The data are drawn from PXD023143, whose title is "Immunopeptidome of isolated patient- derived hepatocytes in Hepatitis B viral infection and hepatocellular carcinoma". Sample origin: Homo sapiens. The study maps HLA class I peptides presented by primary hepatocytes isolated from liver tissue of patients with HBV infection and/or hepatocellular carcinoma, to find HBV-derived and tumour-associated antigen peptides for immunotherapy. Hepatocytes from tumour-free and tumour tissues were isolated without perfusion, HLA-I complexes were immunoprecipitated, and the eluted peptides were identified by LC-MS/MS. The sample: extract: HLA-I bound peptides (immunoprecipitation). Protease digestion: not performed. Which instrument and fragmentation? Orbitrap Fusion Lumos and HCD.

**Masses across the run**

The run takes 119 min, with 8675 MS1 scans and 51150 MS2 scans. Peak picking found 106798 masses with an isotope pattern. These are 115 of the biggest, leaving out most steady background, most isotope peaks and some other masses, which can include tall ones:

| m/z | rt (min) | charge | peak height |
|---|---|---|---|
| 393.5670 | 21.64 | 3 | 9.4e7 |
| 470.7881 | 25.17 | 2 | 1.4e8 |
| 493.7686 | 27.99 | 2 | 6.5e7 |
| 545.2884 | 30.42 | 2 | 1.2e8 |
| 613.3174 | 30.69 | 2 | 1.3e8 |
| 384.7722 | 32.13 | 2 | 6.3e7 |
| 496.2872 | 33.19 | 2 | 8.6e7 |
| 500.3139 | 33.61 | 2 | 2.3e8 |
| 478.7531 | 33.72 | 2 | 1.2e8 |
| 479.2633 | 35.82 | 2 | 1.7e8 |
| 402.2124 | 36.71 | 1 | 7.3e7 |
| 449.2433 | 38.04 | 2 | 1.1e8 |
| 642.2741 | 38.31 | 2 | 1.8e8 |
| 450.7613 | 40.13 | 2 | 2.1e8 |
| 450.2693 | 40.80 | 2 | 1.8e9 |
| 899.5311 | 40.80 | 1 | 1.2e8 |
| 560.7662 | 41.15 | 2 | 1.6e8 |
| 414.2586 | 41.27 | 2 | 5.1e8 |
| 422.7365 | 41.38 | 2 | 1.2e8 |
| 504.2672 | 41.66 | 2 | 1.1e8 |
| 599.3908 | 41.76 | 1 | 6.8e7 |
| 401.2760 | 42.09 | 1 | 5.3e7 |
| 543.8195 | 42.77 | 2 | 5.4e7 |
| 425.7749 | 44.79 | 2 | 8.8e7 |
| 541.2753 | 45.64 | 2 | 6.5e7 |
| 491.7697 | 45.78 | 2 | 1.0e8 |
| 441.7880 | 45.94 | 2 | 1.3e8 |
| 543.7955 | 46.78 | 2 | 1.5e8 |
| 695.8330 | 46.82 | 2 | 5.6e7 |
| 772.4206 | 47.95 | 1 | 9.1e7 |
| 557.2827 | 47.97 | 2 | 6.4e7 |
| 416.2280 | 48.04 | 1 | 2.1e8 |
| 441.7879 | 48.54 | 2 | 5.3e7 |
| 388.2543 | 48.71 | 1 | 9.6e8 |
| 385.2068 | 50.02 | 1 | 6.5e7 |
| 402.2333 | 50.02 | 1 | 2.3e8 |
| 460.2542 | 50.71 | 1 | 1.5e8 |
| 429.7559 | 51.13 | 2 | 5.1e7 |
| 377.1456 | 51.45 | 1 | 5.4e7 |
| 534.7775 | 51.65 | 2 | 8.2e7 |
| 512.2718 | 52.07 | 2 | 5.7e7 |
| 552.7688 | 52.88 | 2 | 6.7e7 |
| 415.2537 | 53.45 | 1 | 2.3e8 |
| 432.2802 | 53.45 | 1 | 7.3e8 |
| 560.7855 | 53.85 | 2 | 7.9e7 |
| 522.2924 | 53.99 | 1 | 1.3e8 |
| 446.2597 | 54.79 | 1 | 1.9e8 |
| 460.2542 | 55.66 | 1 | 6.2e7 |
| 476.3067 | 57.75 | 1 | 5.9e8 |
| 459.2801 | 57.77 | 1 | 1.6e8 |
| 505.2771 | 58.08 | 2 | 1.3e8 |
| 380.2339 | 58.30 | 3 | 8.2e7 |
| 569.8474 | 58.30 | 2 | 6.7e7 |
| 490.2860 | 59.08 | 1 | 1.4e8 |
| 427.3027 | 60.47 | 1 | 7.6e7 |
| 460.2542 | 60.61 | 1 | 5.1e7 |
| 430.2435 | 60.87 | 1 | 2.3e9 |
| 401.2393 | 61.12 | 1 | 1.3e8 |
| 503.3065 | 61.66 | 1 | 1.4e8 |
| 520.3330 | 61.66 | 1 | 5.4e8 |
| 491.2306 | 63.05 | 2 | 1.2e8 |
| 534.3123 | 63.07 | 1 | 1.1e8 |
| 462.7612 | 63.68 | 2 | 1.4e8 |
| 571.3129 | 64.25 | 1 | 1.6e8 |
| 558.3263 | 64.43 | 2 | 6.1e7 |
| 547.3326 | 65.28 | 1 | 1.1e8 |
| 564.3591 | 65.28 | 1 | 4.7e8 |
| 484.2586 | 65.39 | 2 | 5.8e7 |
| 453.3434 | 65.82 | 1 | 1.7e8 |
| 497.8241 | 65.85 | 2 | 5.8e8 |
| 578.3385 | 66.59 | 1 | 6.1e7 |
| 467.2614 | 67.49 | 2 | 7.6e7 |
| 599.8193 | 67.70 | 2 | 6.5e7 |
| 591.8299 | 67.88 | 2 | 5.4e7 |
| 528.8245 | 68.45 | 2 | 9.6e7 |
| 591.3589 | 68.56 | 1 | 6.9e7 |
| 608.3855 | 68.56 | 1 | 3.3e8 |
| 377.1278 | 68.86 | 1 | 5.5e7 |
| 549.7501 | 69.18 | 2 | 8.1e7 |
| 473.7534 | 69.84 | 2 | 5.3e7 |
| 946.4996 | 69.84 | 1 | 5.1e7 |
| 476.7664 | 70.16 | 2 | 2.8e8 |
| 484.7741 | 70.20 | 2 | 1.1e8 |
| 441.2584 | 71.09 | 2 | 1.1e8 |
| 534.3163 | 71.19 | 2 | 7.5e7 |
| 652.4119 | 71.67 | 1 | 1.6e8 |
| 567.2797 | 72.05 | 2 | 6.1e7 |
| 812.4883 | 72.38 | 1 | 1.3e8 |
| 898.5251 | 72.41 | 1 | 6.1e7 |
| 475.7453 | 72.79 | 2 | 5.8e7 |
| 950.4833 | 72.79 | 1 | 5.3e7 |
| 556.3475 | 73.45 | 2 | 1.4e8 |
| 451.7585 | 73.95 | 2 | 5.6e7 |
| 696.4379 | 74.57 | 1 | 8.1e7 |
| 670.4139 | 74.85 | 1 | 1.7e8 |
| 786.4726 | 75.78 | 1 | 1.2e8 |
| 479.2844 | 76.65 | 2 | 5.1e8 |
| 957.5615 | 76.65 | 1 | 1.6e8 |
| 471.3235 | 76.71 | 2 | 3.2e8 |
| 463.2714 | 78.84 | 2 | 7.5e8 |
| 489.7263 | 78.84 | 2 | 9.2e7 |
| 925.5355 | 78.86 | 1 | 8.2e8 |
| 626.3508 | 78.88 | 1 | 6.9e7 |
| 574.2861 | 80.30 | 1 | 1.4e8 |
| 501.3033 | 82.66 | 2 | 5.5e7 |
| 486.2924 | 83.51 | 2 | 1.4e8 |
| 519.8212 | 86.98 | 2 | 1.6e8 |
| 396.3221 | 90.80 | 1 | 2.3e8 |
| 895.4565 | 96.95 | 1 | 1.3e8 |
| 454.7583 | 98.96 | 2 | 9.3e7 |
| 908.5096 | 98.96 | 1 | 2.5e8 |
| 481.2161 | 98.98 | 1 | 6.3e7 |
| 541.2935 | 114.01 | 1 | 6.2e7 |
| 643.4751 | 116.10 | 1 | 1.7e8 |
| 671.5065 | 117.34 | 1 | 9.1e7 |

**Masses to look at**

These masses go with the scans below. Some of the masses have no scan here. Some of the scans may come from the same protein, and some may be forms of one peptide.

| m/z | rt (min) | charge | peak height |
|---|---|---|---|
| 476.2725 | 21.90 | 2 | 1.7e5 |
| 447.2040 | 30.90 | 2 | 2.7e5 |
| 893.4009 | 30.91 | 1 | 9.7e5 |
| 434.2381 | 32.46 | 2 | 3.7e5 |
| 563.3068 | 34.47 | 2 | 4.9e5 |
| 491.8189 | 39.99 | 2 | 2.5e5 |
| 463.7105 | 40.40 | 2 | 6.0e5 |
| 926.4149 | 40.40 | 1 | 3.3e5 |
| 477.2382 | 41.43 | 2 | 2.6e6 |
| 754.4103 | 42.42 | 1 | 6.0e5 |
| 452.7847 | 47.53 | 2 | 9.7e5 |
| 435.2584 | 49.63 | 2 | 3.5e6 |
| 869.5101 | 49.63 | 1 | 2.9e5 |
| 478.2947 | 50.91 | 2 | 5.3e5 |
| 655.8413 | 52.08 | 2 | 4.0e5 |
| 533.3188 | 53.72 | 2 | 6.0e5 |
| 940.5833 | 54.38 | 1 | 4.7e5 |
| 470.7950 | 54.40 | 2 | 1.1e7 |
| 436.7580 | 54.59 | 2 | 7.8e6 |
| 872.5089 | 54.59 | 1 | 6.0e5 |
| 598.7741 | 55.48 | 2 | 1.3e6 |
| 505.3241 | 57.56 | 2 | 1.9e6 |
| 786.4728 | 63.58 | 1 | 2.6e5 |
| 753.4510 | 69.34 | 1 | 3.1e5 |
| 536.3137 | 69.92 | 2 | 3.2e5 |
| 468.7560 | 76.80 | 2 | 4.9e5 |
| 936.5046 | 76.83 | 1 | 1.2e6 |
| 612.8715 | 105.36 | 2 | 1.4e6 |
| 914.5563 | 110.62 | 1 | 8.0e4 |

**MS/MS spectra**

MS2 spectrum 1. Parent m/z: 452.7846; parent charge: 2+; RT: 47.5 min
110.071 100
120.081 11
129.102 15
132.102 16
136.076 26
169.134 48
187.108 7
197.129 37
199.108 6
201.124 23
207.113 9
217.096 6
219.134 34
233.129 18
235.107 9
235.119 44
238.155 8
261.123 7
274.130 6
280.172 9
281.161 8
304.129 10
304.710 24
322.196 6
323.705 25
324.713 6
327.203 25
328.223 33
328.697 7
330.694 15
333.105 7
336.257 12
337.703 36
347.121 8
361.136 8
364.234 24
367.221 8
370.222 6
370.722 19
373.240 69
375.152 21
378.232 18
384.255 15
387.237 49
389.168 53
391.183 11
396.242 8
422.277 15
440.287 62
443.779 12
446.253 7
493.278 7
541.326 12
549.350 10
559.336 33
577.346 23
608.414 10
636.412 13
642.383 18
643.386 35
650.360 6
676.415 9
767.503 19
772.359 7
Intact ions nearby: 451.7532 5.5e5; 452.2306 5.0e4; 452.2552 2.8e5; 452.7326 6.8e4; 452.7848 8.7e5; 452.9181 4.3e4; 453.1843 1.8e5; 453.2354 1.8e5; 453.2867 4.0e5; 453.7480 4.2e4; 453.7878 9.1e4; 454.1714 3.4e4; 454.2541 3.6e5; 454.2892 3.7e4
Annotation: y(1) +I = 132.102, y(3) +PV = 328.223, y(7) = 767.503, y(7)++ = 384.255, b(2) +HP = 235.119, b(5) +TKI = 577.346, b(6)++ +P = 337.703, b(7)++ +V = 387.237, b(4)-H2O = 446.253, b(5)-H2O = 559.336, b(5)-H2O++ = 280.172, b(6)-H2O++ = 328.697, b(7)-H2O++ = 378.232, a(5) = 549.350, p-H2O++ = 443.779, int PTK = 327.203, int PTKI = 440.287, int PTKIPV = 636.412, Imm-H = 110.071
Candidate sequences:
#1 HPTKIPVI | 98%
From: Microtubule-associated protein 1 light chain 3 beta 2 (MAP1LC3B2, A6NCE7) (or a close relative)

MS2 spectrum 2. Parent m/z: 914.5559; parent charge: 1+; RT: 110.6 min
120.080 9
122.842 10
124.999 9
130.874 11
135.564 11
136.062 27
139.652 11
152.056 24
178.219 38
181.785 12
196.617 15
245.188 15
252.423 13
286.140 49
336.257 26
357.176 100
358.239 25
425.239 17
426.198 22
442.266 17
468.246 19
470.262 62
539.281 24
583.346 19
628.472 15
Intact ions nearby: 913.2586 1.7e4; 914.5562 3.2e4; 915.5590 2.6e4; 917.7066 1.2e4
Annotation: y(2) +LI = 245.188, b(3) +DAV = 286.140, b(4) +A = 357.176, b(5) +L = 470.262, b(6) +L = 583.346, a(5) = 442.266
Candidate sequences:
#1 DAVALLSLI | 60%
#2 IDAGLLSII | 25%
#3 LQDLISLI | 10%
From: Uncharacterized protein CXorf38 (CXorf38, Q8TB03), if the peptide is right

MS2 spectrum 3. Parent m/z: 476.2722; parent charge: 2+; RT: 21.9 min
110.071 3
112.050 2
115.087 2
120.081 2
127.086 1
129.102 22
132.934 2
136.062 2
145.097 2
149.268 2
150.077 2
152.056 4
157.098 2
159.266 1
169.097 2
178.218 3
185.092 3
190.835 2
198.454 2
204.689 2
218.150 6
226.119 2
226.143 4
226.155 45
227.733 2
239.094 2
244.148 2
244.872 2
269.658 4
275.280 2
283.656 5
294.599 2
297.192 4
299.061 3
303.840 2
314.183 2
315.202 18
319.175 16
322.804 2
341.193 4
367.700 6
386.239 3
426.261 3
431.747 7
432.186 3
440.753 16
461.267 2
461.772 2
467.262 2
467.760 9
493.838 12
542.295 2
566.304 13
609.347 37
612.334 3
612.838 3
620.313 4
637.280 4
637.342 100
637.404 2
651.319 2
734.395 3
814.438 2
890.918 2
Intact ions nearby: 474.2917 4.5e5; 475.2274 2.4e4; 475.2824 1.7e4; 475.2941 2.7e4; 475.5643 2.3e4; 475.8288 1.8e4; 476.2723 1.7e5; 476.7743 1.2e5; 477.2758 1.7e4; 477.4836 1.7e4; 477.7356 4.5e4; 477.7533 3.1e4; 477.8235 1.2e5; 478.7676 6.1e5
Annotation: y(2) +KA = 218.150, y(3) +P = 315.202, y(4) +A = 386.239, b(2) +SP = 185.092, b(3) +R = 341.193, b(5) +PQ = 566.304, b(5)++ = 283.656, b(6) +A = 637.342, b(6)++ = 319.175, b(7) +P = 734.395, b(7)++ = 367.700, b(8)++ +K = 431.747, y(3)-H2O = 297.192, b(6)-NH3 = 620.313, a(2) = 157.098, a(6) = 609.347, p-H2O++ = 467.262, p-NH3++ = 467.760, int AP = 169.097, int PQ = 226.119, int PK = 226.155
Candidate sequences:
#1 SPRPQAPKA | 99%
From: Nucleolar and coiled-body phosphoprotein 1 (NOLC1, Q14978)

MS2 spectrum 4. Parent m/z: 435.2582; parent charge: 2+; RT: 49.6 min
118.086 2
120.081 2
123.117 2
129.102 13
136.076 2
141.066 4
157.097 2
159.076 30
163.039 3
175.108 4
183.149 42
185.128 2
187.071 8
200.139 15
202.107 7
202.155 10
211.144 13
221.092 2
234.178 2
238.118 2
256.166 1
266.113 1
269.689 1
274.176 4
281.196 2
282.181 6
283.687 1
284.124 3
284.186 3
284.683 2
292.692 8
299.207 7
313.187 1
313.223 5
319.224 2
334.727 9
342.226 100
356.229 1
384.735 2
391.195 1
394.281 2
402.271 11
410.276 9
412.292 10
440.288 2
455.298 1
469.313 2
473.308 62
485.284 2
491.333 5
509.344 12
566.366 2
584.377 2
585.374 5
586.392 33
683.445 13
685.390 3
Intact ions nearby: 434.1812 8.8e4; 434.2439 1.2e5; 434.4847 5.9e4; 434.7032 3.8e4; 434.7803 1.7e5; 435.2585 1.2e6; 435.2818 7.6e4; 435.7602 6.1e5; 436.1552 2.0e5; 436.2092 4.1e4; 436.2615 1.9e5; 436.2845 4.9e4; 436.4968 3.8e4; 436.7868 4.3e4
Annotation: y(1) +V = 118.086, y(2) +G = 175.108, y(3) +V = 274.176, y(4) +K = 402.271, y(5) +A = 473.308, y(6) +I = 586.392, y(7) +P = 683.445, y(7)++ = 342.226, b(2) +DA = 187.071, b(3) +P = 284.124, y(2)-H2O = 157.097, y(3)-H2O = 256.166, b(3)-H2O = 266.113, a(2) = 159.076, int PI-CO = 183.149, int IA = 185.128, int AK = 200.139, int PI = 211.144, int API = 282.181, int AKV = 299.207, int IAK = 313.223, int AKVG = 356.229, int PIAK = 410.276, int IAKV = 412.292, int PIAKV = 509.344, int PIAKVG = 566.366
Candidate sequences:
#1 DAPIAKVGV | 99%
From: LIM domain and actin-binding protein 1 (LIMA1, Q9UHB6)

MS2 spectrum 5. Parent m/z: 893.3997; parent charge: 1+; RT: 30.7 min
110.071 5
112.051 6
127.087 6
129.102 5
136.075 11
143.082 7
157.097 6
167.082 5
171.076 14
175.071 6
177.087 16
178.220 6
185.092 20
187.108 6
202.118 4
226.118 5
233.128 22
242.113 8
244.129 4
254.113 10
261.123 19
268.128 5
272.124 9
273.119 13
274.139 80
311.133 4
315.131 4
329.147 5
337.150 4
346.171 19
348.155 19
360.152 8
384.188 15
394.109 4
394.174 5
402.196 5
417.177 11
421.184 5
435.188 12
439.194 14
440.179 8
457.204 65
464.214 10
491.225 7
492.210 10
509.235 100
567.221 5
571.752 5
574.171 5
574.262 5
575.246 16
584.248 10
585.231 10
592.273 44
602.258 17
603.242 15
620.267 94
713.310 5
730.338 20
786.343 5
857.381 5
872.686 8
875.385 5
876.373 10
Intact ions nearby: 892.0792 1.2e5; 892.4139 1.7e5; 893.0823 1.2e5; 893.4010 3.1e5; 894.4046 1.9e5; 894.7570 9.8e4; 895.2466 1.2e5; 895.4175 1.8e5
Annotation: y(2) +SA = 177.087, y(3) +P = 274.139, y(4) +Q = 402.196, y(8) = 730.338, b(2) +YP = 261.123, b(3) +S = 348.155, b(4) +S = 435.188, b(5) +G = 492.210, b(6) +Q = 620.267, y(4)-H2O = 384.188, y(8)-NH3 = 713.310, b(4)-H2O = 417.177, b(6)-H2O = 602.258, b(6)-NH3 = 603.242, b(8)-H2O = 786.343, a(2) = 233.128, a(5) = 464.214, a(6) = 592.273, p-H2O = 875.385, p-NH3 = 876.373, int PS-CO = 157.097, int PS-H2O = 167.082, int SS = 175.071, int PS = 185.092, int QP = 226.118, int PSS-H2O = 254.113, int PSS = 272.124, int SGQ = 273.119, int PSSG = 329.147, int SSGQ = 360.152, int PSSGQ = 457.204, Imm-Y = 136.075
Candidate sequences:
#1 YPSSGQPSA | 99%
From: Galectin-3 (LGALS3, P17931)

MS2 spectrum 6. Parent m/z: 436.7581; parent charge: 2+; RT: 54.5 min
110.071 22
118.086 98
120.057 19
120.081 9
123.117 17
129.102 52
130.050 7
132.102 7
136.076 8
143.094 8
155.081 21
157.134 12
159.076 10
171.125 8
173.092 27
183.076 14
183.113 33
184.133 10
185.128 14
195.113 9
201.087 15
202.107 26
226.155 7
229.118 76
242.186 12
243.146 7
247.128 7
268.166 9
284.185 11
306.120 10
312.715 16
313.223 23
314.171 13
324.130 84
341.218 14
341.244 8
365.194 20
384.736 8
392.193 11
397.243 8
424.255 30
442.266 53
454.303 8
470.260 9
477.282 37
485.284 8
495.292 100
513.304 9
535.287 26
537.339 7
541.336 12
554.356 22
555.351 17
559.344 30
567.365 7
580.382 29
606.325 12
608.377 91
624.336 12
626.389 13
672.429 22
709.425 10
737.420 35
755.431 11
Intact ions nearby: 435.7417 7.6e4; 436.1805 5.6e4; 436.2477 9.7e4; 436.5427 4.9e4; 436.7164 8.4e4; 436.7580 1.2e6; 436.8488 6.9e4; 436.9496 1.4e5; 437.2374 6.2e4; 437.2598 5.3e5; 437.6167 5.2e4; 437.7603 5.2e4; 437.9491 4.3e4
Annotation: y(1) +V = 118.086, y(2) +E = 247.128, y(5) +KAL = 559.344, y(6) +I = 672.429, b(2) +EA = 201.087, b(3) +I = 314.171, b(4) +K = 442.266, b(5) +A = 513.304, b(6) +L = 626.389, b(7) +E = 755.431, y(2)-H2O = 229.118, y(5)-H2O = 541.336, b(2)-H2O = 183.076, b(4)-H2O = 424.255, b(5)-H2O = 495.292, b(6)-H2O = 608.377, b(7)-H2O = 737.420, a(2) = 173.092, int AI-CO = 157.134, int AI = 185.128, int IK = 242.186, int AIK = 313.223
Candidate sequences:
#1 EAIKALEV | 99%
From: Zinc finger protein 131 (ZNF131, P52739)

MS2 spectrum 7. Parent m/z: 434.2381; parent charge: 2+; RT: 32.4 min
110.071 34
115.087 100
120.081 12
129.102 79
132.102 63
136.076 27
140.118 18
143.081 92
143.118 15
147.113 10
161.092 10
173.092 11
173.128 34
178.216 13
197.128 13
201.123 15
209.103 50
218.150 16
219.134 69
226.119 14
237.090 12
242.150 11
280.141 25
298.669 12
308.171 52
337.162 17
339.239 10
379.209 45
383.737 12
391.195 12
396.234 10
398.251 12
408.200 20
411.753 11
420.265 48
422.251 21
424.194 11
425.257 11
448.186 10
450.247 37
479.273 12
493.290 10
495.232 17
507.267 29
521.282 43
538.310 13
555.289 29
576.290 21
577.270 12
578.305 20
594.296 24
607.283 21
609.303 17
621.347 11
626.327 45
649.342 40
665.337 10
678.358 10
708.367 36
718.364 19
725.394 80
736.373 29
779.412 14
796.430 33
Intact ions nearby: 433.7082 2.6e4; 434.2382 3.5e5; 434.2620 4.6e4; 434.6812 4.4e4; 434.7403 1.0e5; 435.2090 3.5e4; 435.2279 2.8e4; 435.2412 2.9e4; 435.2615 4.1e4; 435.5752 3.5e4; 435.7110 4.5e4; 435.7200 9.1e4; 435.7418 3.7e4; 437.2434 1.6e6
Annotation: y(1) +L = 132.102, y(2) +S = 219.134, y(5) +HAQ = 555.289, y(6) +A = 626.327, y(7) +V = 725.394, y(8) +A = 796.430, b(2) +AA = 143.081, b(3) +V = 242.150, b(5) +AH = 450.247, b(6) +A = 521.282, b(7) +Q = 649.342, b(8) +S = 736.373, y(2)-H2O = 201.123, y(6)-NH3 = 609.303, y(7)-NH3 = 708.367, b(8)-H2O = 718.364, a(2) = 115.087, a(5) = 422.251, a(6) = 493.290, a(7) = 621.347, int AH = 209.103, int AHA = 280.141, int VAH = 308.171, int HAQ = 337.162, int AVAH = 379.209, int AHAQ = 408.200, int HAQS = 424.194, Imm-H = 110.071
Candidate sequences:
#1 AAVAHAQSL | 99%
From: 2-oxoglutarate dehydrogenase complex component E1 (OGDH, Q02218)

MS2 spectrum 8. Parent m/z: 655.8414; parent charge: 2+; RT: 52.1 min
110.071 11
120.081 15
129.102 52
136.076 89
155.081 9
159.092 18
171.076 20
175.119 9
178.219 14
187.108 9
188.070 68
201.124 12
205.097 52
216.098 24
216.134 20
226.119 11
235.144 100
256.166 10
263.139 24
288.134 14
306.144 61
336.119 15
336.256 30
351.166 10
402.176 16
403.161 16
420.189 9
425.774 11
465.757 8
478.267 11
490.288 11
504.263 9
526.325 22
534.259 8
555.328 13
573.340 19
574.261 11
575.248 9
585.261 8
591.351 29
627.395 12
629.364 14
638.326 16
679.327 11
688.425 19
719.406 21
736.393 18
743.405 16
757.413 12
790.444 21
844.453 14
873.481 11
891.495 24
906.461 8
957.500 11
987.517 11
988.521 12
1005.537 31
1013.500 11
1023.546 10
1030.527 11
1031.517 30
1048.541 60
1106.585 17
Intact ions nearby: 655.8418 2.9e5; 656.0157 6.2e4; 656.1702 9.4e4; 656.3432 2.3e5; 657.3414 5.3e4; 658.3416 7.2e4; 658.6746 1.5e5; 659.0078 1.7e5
Annotation: y(1) +W = 205.097, y(2) +T = 306.144, y(3) +N = 420.189, y(9) = 1048.541, b(2) +VY = 263.139, b(4) +SK = 478.267, b(5) +I = 591.351, b(6) +Q = 719.406, b(7) +A = 790.444, b(8) +T = 891.495, b(9) +N = 1005.537, b(10) +T = 1106.585, y(2)-H2O = 288.134, y(3)-H2O = 402.176, y(3)-NH3 = 403.161, y(5)-H2O = 574.261, y(5)-NH3 = 575.248, y(9)-H2O = 1030.527, y(9)-NH3 = 1031.517, b(5)-H2O = 573.340, b(8)-H2O = 873.481, b(9)-H2O = 987.517, a(2) = 235.144, int TN = 216.098, int SK = 216.134, Imm-Y = 136.076, Imm-W = 159.092, b(9)-H2O isotope = 988.521
Candidate sequences:
#1 VYSKIQATNTW | 99%
From: Scavenger receptor cysteine-rich type 1 protein M130 (CD163, Q86VB7)

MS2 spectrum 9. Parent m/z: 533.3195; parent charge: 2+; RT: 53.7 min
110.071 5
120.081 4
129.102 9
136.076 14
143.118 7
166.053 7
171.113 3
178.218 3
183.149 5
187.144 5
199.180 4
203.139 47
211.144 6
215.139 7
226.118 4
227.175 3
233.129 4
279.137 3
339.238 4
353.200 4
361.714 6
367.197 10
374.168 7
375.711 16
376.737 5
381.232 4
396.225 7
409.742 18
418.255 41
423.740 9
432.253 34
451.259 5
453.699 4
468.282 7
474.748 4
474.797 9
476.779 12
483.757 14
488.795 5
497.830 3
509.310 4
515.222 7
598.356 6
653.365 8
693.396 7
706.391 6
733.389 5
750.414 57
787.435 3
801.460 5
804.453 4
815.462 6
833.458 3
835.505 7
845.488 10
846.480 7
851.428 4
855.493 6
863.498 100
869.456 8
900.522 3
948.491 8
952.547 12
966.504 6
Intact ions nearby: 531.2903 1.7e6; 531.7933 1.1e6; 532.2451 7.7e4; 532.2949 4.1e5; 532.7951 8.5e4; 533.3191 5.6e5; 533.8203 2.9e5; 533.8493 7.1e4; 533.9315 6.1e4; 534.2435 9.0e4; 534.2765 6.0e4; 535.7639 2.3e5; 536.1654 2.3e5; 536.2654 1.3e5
Annotation: y(2) +IA = 203.139, y(6) = 598.356, y(8) +KE = 855.493, y(9) +P = 952.547, y(9)++ = 476.779, b(2) +LP = 211.144, b(3) +K = 339.238, b(4) +E = 468.282, b(6) +PQ = 693.396, b(7) +G = 750.414, b(7)++ = 375.711, b(8) +I = 863.498, b(8)++ = 432.253, b(9)++ +I = 488.795, b(4)-NH3 = 451.259, b(7)-NH3 = 733.389, b(7)-NH3++ = 367.197, b(8)-H2O = 845.488, b(8)-NH3 = 846.480, b(8)-NH3++ = 423.740, a(2) = 183.149, a(8) = 835.505, int GI-CO = 143.118, int GI = 171.113, int II-CO = 199.180, int PQ = 226.118, int II = 227.175, int PQGI = 396.225, int PQGII = 509.310
Candidate sequences:
#1 LPKEPQGIIA | 99%
From: Exosome complex component 10 (EXOSC10, Q01780)

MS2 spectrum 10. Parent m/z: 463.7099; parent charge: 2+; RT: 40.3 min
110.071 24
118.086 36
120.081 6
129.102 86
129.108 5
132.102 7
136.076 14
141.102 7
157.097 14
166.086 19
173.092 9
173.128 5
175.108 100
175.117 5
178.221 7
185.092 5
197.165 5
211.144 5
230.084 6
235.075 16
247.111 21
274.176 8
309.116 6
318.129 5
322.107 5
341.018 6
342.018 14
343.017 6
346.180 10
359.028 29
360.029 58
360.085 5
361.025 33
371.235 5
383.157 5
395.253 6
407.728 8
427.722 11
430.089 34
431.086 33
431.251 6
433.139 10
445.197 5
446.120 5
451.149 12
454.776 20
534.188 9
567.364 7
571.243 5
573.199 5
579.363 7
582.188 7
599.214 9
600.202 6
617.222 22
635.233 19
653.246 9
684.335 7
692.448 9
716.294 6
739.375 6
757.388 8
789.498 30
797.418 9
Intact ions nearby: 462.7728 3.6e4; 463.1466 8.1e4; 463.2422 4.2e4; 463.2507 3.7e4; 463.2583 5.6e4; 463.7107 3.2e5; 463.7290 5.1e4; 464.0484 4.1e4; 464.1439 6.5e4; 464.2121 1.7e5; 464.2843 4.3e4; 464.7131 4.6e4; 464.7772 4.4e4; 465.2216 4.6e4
Annotation: y(1) +V = 118.086, y(2) +G = 175.108, y(3) +V = 274.176, b(2) +SM(ox) = 235.075, b(3) +S = 322.107, b(4) +E = 451.149, b(6) +TT = 653.246, y(2)-H2O = 157.097, b(4)-H2O = 433.139, b(5)-H2O = 534.188, b(6)-H2O = 635.233, int SET = 318.129
Candidate sequences:
#1 SM(ox)SETTVGV | 99%
From: Scavenger receptor cysteine-rich type 1 protein M130 (CD163, Q86VB7)

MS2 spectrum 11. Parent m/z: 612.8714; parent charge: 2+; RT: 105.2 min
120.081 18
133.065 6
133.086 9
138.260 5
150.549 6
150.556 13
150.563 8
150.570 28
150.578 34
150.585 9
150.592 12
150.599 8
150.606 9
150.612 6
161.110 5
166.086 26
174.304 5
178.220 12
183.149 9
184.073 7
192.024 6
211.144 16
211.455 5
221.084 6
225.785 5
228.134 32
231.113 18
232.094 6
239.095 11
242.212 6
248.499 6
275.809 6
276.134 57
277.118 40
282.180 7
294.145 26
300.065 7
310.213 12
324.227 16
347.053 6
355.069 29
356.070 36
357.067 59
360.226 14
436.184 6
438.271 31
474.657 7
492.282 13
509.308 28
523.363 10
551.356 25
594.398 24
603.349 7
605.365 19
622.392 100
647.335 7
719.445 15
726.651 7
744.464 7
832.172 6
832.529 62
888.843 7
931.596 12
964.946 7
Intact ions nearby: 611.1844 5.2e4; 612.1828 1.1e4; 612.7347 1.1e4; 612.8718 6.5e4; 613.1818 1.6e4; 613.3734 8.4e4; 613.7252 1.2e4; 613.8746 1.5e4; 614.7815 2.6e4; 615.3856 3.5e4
Annotation: y(1) +F = 166.086, y(2) +Q = 294.145, y(5) +PIV = 603.349, b(3) +API = 282.180, b(5) +LN = 509.308, b(6) +I = 622.392, b(7) +P = 719.445, b(8) +I = 832.529, b(9) +V = 931.596, y(2)-H2O = 276.134, y(2)-NH3 = 277.118, b(5)-NH3 = 492.282, b(6)-NH3 = 605.365, a(6) = 594.398, int PIV = 310.213, int PIL = 324.227, int PILN = 438.271, int PILNI = 551.356, Imm-F = 120.081
Candidate sequences:
#1 APILNIPIVQF | 99%
From: Transmembrane protein 41A (TMEM41A, Q96HV5)

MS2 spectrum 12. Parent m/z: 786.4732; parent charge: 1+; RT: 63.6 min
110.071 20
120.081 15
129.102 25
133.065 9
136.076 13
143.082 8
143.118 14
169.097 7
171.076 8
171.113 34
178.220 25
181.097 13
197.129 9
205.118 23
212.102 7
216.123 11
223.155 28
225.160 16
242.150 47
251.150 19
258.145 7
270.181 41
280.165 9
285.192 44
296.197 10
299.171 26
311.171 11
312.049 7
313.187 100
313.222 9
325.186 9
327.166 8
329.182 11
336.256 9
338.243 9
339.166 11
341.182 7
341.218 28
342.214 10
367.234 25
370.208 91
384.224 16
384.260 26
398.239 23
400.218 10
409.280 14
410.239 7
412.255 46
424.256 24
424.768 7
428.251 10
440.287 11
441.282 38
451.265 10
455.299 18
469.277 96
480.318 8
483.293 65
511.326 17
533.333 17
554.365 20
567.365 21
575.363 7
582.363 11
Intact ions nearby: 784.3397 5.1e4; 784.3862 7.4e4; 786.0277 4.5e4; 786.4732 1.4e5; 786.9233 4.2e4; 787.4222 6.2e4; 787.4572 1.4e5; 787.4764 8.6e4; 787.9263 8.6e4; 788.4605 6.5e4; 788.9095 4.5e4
Annotation: y(2) +SV = 205.118, b(2) +VA = 171.113, b(3) +V = 270.181, b(4) +A = 341.218, b(5) +A = 412.255, b(6) +G = 469.277, b(7) +I = 582.363, y(5)-H2O = 428.251, b(6)-H2O = 451.265, a(2) = 143.118, a(4) = 313.222, a(5) = 384.260, a(6) = 441.282, a(7) = 554.365, int AVA = 242.150, int GIS = 258.145, int VAAG = 299.171, int AVAA = 313.187, int AGIS = 329.182
Candidate sequences:
#1 VAVAAGISV | 90%
From: Sodium-dependent lysophosphatidylcholine symporter 1 (MFSD2A, Q8NA29)

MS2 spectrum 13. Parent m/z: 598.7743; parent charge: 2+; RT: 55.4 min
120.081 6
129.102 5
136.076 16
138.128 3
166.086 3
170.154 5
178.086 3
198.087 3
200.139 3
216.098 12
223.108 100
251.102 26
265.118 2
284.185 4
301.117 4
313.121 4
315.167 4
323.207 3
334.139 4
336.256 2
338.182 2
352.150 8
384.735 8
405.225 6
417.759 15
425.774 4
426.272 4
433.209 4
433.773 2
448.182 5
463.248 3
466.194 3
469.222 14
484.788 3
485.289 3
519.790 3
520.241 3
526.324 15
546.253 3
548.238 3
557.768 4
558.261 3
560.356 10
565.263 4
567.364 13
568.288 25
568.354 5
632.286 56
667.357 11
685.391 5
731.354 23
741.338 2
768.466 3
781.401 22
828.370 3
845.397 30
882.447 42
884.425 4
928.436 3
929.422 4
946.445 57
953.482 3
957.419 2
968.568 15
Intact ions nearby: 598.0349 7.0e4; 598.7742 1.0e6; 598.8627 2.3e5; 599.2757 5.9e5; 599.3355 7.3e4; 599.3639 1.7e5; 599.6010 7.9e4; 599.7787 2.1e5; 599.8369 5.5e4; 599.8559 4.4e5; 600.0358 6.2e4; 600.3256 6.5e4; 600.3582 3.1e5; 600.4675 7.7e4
Annotation: y(1) +F = 166.086, y(2) +M(ox) = 313.121, y(3) +R = 469.222, y(4) +Y = 632.286, y(5) +V = 731.354, y(6) +N = 845.397, y(7) +T = 946.445, b(2) +SY = 251.102, b(3) +T = 352.150, b(4) +N = 466.194, b(5) +V = 565.263, b(7) +YR = 884.425, y(3)-CH4SO = 405.225, y(4)-CH4SO = 568.288, y(5)-CH4SO = 667.357, y(6)-CH4SO = 781.401, y(6)-NH3 = 828.370, y(7)-CH4SO = 882.447, y(7)-H2O = 928.436, y(7)-NH3 = 929.422, y(8)-H2O++ = 546.253, b(3)-H2O = 334.139, b(4)-H2O = 448.182, b(5)-NH3 = 548.238, a(2) = 223.108, int TN-H2O = 198.087, int TN = 216.098, int YT = 265.118, int TNV = 315.167, Imm-F = 120.081, Imm-Y = 136.076
Candidate sequences:
#1 SYTNVYRM(ox)F | 99%
From: Glycine N-acyltransferase-like protein 1 (GLYATL1, Q969I3)

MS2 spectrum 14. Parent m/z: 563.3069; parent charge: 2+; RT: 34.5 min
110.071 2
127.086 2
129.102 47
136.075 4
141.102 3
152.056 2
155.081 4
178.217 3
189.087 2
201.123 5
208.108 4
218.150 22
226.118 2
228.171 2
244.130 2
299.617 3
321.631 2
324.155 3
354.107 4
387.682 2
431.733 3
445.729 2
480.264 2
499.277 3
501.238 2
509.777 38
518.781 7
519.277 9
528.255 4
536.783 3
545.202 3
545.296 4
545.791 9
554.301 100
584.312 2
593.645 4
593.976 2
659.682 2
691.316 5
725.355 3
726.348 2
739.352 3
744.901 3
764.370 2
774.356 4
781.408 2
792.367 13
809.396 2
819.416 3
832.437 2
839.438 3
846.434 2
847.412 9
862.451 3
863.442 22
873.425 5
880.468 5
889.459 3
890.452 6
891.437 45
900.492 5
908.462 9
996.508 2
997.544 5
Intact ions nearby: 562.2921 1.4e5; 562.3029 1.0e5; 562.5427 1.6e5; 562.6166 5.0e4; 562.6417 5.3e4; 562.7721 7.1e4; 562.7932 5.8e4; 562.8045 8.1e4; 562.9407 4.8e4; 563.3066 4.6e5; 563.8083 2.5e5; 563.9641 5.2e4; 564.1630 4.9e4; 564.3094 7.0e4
Annotation: y(2) +KA = 218.150, y(7) = 900.492, y(8) +P = 997.544, y(8)++ = 499.277, b(2) +QP = 226.118, b(6) = 809.396, b(7) +V = 908.462, b(8)++ +K = 518.781, y(2)-NH3 = 201.123, b(2)-H2O = 208.108, b(4)-NH3 = 528.255, b(5)-NH3 = 691.316, b(6)-NH3 = 792.367, b(7)-H2O = 890.452, b(7)-NH3 = 891.437, b(7)-H2O++ = 445.729, b(8)-H2O++ = 509.777, a(7) = 880.468, p-H2O++ = 554.301, int VK = 228.171, Imm-Y = 136.075
Candidate sequences:
#1 QPYRYTVKA | 99%
From: Integrin beta-4 (ITGB4, P16144)

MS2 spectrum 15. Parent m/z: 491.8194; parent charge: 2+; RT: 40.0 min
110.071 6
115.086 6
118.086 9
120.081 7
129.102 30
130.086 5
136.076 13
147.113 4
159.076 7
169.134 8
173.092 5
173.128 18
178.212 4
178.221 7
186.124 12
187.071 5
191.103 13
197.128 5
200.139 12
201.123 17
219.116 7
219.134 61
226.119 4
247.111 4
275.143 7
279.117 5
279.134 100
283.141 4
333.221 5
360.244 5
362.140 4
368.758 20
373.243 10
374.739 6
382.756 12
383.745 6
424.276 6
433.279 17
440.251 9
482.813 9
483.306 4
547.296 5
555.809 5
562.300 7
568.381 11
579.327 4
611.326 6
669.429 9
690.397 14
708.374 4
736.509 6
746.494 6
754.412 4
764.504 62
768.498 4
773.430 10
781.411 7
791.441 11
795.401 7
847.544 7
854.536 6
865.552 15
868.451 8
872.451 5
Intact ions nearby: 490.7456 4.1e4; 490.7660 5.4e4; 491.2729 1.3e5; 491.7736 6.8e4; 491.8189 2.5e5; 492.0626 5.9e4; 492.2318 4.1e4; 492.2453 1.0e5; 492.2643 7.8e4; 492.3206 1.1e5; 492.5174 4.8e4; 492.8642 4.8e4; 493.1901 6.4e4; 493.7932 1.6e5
Annotation: y(1) +V = 118.086, y(2) +T = 219.134, y(8) = 854.536, b(5) = 568.381, b(6)++ +P = 333.221, b(7) +V = 764.504, b(7)++ = 382.756, b(8) +T = 865.552, b(8)++ = 433.279, y(2)-H2O = 201.123, b(7)-H2O = 746.494, b(8)-H2O = 847.544, b(8)-H2O++ = 424.276, a(7) = 736.509, p-H2O++ = 482.813, p-NH3++ = 483.306
Candidate sequences:
#1 KPKITPVTV | 99%
From: Nucleolar and coiled-body phosphoprotein 1 (NOLC1, Q14978)

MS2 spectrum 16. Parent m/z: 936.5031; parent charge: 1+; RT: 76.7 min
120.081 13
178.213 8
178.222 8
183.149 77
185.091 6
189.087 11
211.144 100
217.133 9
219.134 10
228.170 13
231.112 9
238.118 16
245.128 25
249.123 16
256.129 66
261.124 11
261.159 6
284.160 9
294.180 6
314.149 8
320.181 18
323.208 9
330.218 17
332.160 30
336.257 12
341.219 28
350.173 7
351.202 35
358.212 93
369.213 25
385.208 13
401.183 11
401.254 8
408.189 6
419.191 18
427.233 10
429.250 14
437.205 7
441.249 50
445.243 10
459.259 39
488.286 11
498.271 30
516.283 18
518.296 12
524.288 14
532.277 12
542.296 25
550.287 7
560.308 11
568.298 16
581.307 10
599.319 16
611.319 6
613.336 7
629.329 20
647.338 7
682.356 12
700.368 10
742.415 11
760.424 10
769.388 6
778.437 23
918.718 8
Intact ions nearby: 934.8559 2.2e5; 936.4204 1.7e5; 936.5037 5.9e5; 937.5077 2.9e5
Annotation: y(2) +SL = 219.134, y(3) +T = 320.181, y(5) +FT = 568.298, y(7) +PI = 778.437, b(3) +SAP = 256.129, b(4) +I = 369.213, b(5) +F = 516.283, y(5)-H2O = 550.287, y(7)-H2O = 760.424, b(4)-H2O = 351.202, b(5)-H2O = 498.271, b(6)-H2O = 599.319, b(7)-H2O = 700.368, a(4) = 341.219, a(5) = 488.286, int FTT-H2O = 332.160, int FTT = 350.173, int PIF = 358.212, int APIF = 429.250, int FTTS = 437.205, int PIFT = 459.259, int PIFTT = 560.308, int PIFTTS = 647.338, Imm-F = 120.081
Candidate sequences:
#1 SAPIFTTSL | 99%
From: E3 ubiquitin-protein ligase TTC3 (TTC3, P53804)

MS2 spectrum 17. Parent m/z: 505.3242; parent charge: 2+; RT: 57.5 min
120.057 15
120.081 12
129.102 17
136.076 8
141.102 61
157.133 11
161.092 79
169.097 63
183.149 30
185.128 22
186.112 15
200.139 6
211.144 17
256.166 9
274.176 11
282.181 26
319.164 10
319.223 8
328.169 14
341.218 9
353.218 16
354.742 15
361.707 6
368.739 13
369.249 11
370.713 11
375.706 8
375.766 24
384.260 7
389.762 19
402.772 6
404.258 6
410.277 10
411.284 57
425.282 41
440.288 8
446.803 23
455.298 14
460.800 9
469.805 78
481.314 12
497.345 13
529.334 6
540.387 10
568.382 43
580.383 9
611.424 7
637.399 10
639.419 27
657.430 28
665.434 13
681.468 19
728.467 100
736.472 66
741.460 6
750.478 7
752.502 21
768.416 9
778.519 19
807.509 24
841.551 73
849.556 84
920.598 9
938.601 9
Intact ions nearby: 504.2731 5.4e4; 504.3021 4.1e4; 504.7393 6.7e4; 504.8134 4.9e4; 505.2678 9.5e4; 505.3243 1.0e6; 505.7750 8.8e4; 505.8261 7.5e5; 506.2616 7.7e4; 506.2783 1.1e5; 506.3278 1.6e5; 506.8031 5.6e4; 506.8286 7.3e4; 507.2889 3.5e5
Annotation: y(2) +AA = 161.092, y(3) +L = 274.176, y(6) +VGV = 529.334, y(7) +K = 657.430, y(8) +A = 728.467, y(9) +I = 841.551, y(10) +P = 938.601, y(10)++ = 469.805, b(2) +AP = 169.097, b(3) +I = 282.181, b(4) +A = 353.218, b(5) +K = 481.314, b(6) +V = 580.383, b(7) +G = 637.399, b(8) +V = 736.472, b(8)++ = 368.739, b(9) +L = 849.556, b(9)++ = 425.282, b(10) +A = 920.598, b(10)++ = 460.800, y(3)-H2O = 256.166, a(2) = 141.102, int IA-CO = 157.133, int PI-CO = 183.149, int IA = 185.128, int AK = 200.139, int PI = 211.144, int GVLA = 341.218, int VGVL = 369.249, int KVGV = 384.260, int PIAK = 410.277
Candidate sequences:
#1 APIAKVGVLAA | 99%
From: LIM domain and actin-binding protein 1 (LIMA1, Q9UHB6)

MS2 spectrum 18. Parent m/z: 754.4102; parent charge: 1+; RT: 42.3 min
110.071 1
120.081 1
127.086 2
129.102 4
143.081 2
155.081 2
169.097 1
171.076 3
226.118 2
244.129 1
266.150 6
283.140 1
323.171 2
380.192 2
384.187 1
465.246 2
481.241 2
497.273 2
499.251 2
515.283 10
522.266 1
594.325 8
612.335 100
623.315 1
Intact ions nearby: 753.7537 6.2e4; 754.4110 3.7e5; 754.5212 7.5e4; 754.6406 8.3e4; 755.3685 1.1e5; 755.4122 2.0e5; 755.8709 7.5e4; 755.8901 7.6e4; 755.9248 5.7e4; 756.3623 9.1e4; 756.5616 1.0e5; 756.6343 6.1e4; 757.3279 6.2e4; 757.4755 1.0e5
Annotation: y(6) = 515.283, y(7) +P = 612.335, b(2) +AA = 143.081, b(6) = 465.246, b(7) +G = 522.266, b(8) +T = 623.315, y(6)-H2O = 497.273, y(7)-H2O = 594.325, int AP = 169.097, int PAG = 226.118, int APP = 266.150, int PAGG = 283.140, int PPAG = 323.171, int PPAGG = 380.192, int PAGGT = 384.187, int PPAGGT = 481.241
Candidate sequences:
#1 AAPPAGGTL | 90%
#2 AAIEHTI | 10%
From: Inactive tyrosine-protein kinase PRAG1 (PRAG1, Q86YV5)

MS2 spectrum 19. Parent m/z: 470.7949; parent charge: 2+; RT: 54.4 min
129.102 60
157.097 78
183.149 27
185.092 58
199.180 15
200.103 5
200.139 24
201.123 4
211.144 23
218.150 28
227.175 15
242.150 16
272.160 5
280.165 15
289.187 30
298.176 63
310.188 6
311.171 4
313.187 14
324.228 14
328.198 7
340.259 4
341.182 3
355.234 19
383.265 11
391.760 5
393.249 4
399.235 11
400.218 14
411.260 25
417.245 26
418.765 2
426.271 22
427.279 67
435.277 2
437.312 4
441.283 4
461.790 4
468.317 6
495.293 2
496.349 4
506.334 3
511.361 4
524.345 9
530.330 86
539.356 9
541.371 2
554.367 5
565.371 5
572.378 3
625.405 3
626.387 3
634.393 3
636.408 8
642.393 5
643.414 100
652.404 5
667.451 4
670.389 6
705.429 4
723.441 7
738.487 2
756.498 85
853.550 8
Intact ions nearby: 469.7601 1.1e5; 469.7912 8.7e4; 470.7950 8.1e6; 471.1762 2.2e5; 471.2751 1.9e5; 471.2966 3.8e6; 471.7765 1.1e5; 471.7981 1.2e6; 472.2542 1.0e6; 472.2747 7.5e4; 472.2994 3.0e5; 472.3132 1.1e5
Annotation: y(3) +REL = 417.245, y(4) +L = 530.330, y(5) +L = 643.414, y(7) +LP = 853.550, y(7)++ = 427.279, b(2) +SL = 201.123, b(3) +P = 298.176, b(4) +L = 411.260, b(5) +L = 524.345, y(3)-H2O = 399.235, y(3)-NH3 = 400.218, y(5)-H2O = 625.405, y(5)-NH3 = 626.387, y(6)-NH3 = 723.441, y(7)-NH3++ = 418.765, b(3)-H2O = 280.165, b(4)-H2O = 393.249, b(5)-H2O = 506.334, a(4) = 383.265, a(5) = 496.349, p-H2O++ = 461.790, int LP-CO = 183.149, int LL-CO = 199.180, int LP = 211.144, int LL = 227.175, int LPL = 324.228, int LPLL = 437.312
Candidate sequences:
#1 SLPLLREL | 90%
#2 LPSLAIQSL-(amid) | 10%

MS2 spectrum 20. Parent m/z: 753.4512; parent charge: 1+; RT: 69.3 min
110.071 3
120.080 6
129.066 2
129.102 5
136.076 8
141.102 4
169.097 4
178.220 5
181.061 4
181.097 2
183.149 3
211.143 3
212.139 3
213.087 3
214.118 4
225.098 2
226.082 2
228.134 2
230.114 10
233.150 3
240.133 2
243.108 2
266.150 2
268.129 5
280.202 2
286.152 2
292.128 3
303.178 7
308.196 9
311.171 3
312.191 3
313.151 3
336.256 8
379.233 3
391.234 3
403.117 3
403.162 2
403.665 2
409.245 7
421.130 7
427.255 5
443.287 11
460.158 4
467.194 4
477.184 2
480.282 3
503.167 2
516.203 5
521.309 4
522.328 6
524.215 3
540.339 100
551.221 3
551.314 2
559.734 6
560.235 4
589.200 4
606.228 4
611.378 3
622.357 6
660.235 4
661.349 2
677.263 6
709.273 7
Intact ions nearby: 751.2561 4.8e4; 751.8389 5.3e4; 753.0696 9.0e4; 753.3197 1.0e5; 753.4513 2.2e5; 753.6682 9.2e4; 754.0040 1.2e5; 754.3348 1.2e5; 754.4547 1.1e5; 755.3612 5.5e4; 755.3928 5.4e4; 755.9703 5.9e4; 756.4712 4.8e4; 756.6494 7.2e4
Annotation: y(2) +TL = 233.150, y(4) +PL = 443.287, y(5) +P = 540.339, y(6) +A = 611.378, b(3) +AAA = 214.118, b(4) +P = 311.171, b(6) +PL = 521.309, b(7) +T = 622.357, y(5)-H2O = 522.328, int AAP = 240.133, int APP = 266.150, int PPL = 308.196, int PLT = 312.191, int APPL = 379.233, int PPLT = 409.245
Candidate sequences:
#1 AAAPPLTL | 75%
#2 AAALPPTL | 20%
From: Bcl-2-binding component 3, isoforms 3/4 (BBC3, Q96PG8), if the peptide is right

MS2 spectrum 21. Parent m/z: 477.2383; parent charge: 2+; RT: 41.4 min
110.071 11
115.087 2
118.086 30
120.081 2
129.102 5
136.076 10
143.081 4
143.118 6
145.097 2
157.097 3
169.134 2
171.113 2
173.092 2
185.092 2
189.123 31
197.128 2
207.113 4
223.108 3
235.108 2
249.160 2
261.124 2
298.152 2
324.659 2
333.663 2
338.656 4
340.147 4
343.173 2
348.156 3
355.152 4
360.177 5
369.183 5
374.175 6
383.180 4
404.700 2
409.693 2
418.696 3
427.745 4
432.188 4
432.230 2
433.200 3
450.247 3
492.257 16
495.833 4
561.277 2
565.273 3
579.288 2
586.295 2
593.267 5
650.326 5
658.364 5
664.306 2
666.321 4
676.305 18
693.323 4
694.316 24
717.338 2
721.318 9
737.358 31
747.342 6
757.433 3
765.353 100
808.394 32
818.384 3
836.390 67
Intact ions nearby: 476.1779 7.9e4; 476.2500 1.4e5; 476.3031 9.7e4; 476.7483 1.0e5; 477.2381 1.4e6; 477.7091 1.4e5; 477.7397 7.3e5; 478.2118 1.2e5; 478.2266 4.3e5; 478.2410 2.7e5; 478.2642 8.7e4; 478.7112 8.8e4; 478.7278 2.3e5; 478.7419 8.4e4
Annotation: y(1) +V = 118.086, y(2) +A = 189.123, b(3) +DAR = 343.173, b(5) +SY = 593.267, b(6) +T = 694.316, b(7) +A = 765.353, b(7)++ = 383.180, b(8) +A = 836.390, b(8)++ = 418.696, y(2)-H2O = 171.113, b(6)-H2O = 676.305, b(6)-H2O++ = 338.656, b(7)-H2O = 747.342, b(7)-H2O++ = 374.175, b(8)-H2O = 818.384, b(8)-H2O++ = 409.693, a(5) = 565.273, a(6) = 666.321, a(7) = 737.358, a(8) = 808.394, int AA-CO = 115.087, int AA = 143.081, int TA-CO = 145.097, int TA = 173.092, Imm-Y = 136.076
Candidate sequences:
#1 DARSYTAAV | 99%
From: Phosphatidylinositol-3,5-bisphosphate 3-phosphatase MTMR4 (MTMR4, Q9NYA4)

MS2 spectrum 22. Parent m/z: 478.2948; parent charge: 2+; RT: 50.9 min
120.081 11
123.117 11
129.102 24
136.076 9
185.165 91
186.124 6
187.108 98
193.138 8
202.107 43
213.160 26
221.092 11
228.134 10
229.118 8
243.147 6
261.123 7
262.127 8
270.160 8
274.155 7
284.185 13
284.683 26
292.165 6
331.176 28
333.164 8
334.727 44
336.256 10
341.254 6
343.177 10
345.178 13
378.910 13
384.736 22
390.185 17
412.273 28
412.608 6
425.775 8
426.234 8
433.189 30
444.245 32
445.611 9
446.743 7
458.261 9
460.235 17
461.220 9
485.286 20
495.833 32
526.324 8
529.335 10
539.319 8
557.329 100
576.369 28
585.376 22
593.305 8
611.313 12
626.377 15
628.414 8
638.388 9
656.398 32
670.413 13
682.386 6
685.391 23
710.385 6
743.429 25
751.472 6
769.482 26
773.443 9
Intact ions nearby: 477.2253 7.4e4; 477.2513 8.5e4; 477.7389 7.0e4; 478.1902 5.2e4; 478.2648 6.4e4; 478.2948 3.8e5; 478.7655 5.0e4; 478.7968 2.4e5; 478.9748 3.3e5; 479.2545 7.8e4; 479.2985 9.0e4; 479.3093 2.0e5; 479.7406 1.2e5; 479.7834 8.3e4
Annotation: y(2) +PA = 187.108, y(7) = 743.429, b(2) +VI = 213.160, b(5) +TDK = 557.329, b(6) +V = 656.398, b(7) +I = 769.482, b(5)-H2O = 539.319, b(5)-H2O++ = 270.160, b(6)-H2O = 638.388, b(7)-H2O = 751.472, a(2) = 185.165, a(5) = 529.335, int KVI = 341.254, int TDK = 345.178, int TDKV = 444.245, int ITDK = 458.261
Candidate sequences:
#1 VITDKVIPA | 95%
From: Plasminogen (PLG, P00747)

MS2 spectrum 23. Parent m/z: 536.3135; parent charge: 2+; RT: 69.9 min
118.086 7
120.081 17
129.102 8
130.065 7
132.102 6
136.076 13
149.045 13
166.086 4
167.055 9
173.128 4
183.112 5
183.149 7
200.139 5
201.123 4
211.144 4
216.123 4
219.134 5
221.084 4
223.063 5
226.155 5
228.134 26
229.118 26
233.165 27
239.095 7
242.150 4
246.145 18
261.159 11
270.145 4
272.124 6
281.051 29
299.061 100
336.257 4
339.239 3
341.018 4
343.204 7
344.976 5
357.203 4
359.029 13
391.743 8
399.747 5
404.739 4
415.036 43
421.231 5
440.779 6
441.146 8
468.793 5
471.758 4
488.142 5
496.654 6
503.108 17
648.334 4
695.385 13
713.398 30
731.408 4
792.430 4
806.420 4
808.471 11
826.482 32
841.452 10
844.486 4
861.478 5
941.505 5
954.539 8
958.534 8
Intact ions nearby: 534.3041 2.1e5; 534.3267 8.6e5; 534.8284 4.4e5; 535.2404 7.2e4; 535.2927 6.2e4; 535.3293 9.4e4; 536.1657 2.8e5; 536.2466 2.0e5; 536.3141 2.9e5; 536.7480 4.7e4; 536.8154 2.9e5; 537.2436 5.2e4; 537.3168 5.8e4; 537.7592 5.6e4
Annotation: y(1) +V = 118.086, y(2) +Q = 246.145, y(7) = 861.478, y(8) +P = 958.534, b(2) +LP = 211.144, b(3) +K = 339.239, b(6) +SWT = 713.398, b(6)++ = 357.203, b(7) +I = 826.482, b(8) +Q = 954.539, y(2)-H2O = 228.134, y(2)-NH3 = 229.118, y(8)-NH3 = 941.505, b(6)-H2O = 695.385, b(7)-H2O = 808.471, b(7)-H2O++ = 404.739, a(2) = 183.149
Candidate sequences:
#1 LPKSWTIQV | 99%
From: Transmembrane protease serine 3 (TMPRSS3, P57727)

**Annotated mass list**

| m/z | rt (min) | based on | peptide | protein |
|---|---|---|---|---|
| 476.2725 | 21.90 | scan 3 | SPRPQAPKA | NOLC1 |
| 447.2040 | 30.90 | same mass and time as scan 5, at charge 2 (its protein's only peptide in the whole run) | YPSSGQPSA | LGALS3 (rests on one peptide) |
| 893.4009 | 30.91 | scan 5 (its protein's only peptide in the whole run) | YPSSGQPSA | LGALS3 (rests on one peptide) |
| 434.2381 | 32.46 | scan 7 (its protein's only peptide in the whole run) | AAVAHAQSL | OGDH (rests on one peptide) |
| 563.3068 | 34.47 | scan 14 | QPYRYTVKA | ITGB4 |
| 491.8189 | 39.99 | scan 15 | KPKITPVTV | NOLC1 |
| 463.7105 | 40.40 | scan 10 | SM(ox)SETTVGV | CD163 |
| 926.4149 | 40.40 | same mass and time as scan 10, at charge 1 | SM(ox)SETTVGV | CD163 |
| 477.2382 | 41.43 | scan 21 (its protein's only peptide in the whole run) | DARSYTAAV | MTMR4 (rests on one peptide) |
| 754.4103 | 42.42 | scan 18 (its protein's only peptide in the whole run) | AAPPAGGTL | PRAG1 (rests on one peptide) |
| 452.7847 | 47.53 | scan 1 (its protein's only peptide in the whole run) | HPTKIPVI | MAP1LC3B2 (or a close relative) (rests on one peptide) |
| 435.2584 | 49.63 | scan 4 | DAPIAKVGV | LIMA1 |
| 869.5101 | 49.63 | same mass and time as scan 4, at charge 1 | DAPIAKVGV | LIMA1 |
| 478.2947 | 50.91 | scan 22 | VITDKVIPA | PLG |
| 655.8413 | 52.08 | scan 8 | VYSKIQATNTW | CD163 |
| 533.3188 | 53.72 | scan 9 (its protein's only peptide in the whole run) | LPKEPQGIIA | EXOSC10 (rests on one peptide) |
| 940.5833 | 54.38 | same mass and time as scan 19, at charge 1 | SLPLLREL | - |
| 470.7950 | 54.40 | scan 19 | SLPLLREL | - |
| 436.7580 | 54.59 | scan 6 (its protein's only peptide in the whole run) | EAIKALEV | ZNF131 (rests on one peptide) |
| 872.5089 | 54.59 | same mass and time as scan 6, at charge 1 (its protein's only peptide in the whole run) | EAIKALEV | ZNF131 (rests on one peptide) |
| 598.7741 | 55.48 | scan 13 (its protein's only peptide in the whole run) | SYTNVYRM(ox)F | GLYATL1 (rests on one peptide) |
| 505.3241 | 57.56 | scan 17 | APIAKVGVLAA | LIMA1 |
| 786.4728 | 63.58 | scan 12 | VAVAAGISV | MFSD2A |
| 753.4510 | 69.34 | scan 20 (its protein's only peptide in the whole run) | AAAPPLTL (uncertain) | BBC3, if the peptide is right (rests on one peptide) |
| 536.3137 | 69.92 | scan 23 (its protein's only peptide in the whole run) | LPKSWTIQV | TMPRSS3 (rests on one peptide) |
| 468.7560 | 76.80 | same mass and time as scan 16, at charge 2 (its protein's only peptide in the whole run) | SAPIFTTSL | TTC3 (rests on one peptide) |
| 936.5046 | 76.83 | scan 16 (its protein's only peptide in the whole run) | SAPIFTTSL | TTC3 (rests on one peptide) |
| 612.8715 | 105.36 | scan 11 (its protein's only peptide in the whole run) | APILNIPIVQF | TMEM41A (rests on one peptide) |
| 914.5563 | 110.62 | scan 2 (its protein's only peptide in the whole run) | DAVALLSLI (uncertain) | CXorf38, if the peptide is right (rests on one peptide) |

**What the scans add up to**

- Scans 3 and 15: 2 peptides of Nucleolar and coiled-body phosphoprotein 1 (NOLC1, Q14978). These scans cover residues 184-192 and 538-546 of its 699 residues.
- Scans 4 and 17: 2 peptides of LIM domain and actin-binding protein 1 (LIMA1, Q9UHB6). These scans cover residues 495-506 of its 759 residues.
- Scans 8 and 10: 2 peptides of Scavenger receptor cysteine-rich type 1 protein M130 (CD163, Q86VB7). These scans cover residues 426-436 and 854-862 of its 1156 residues.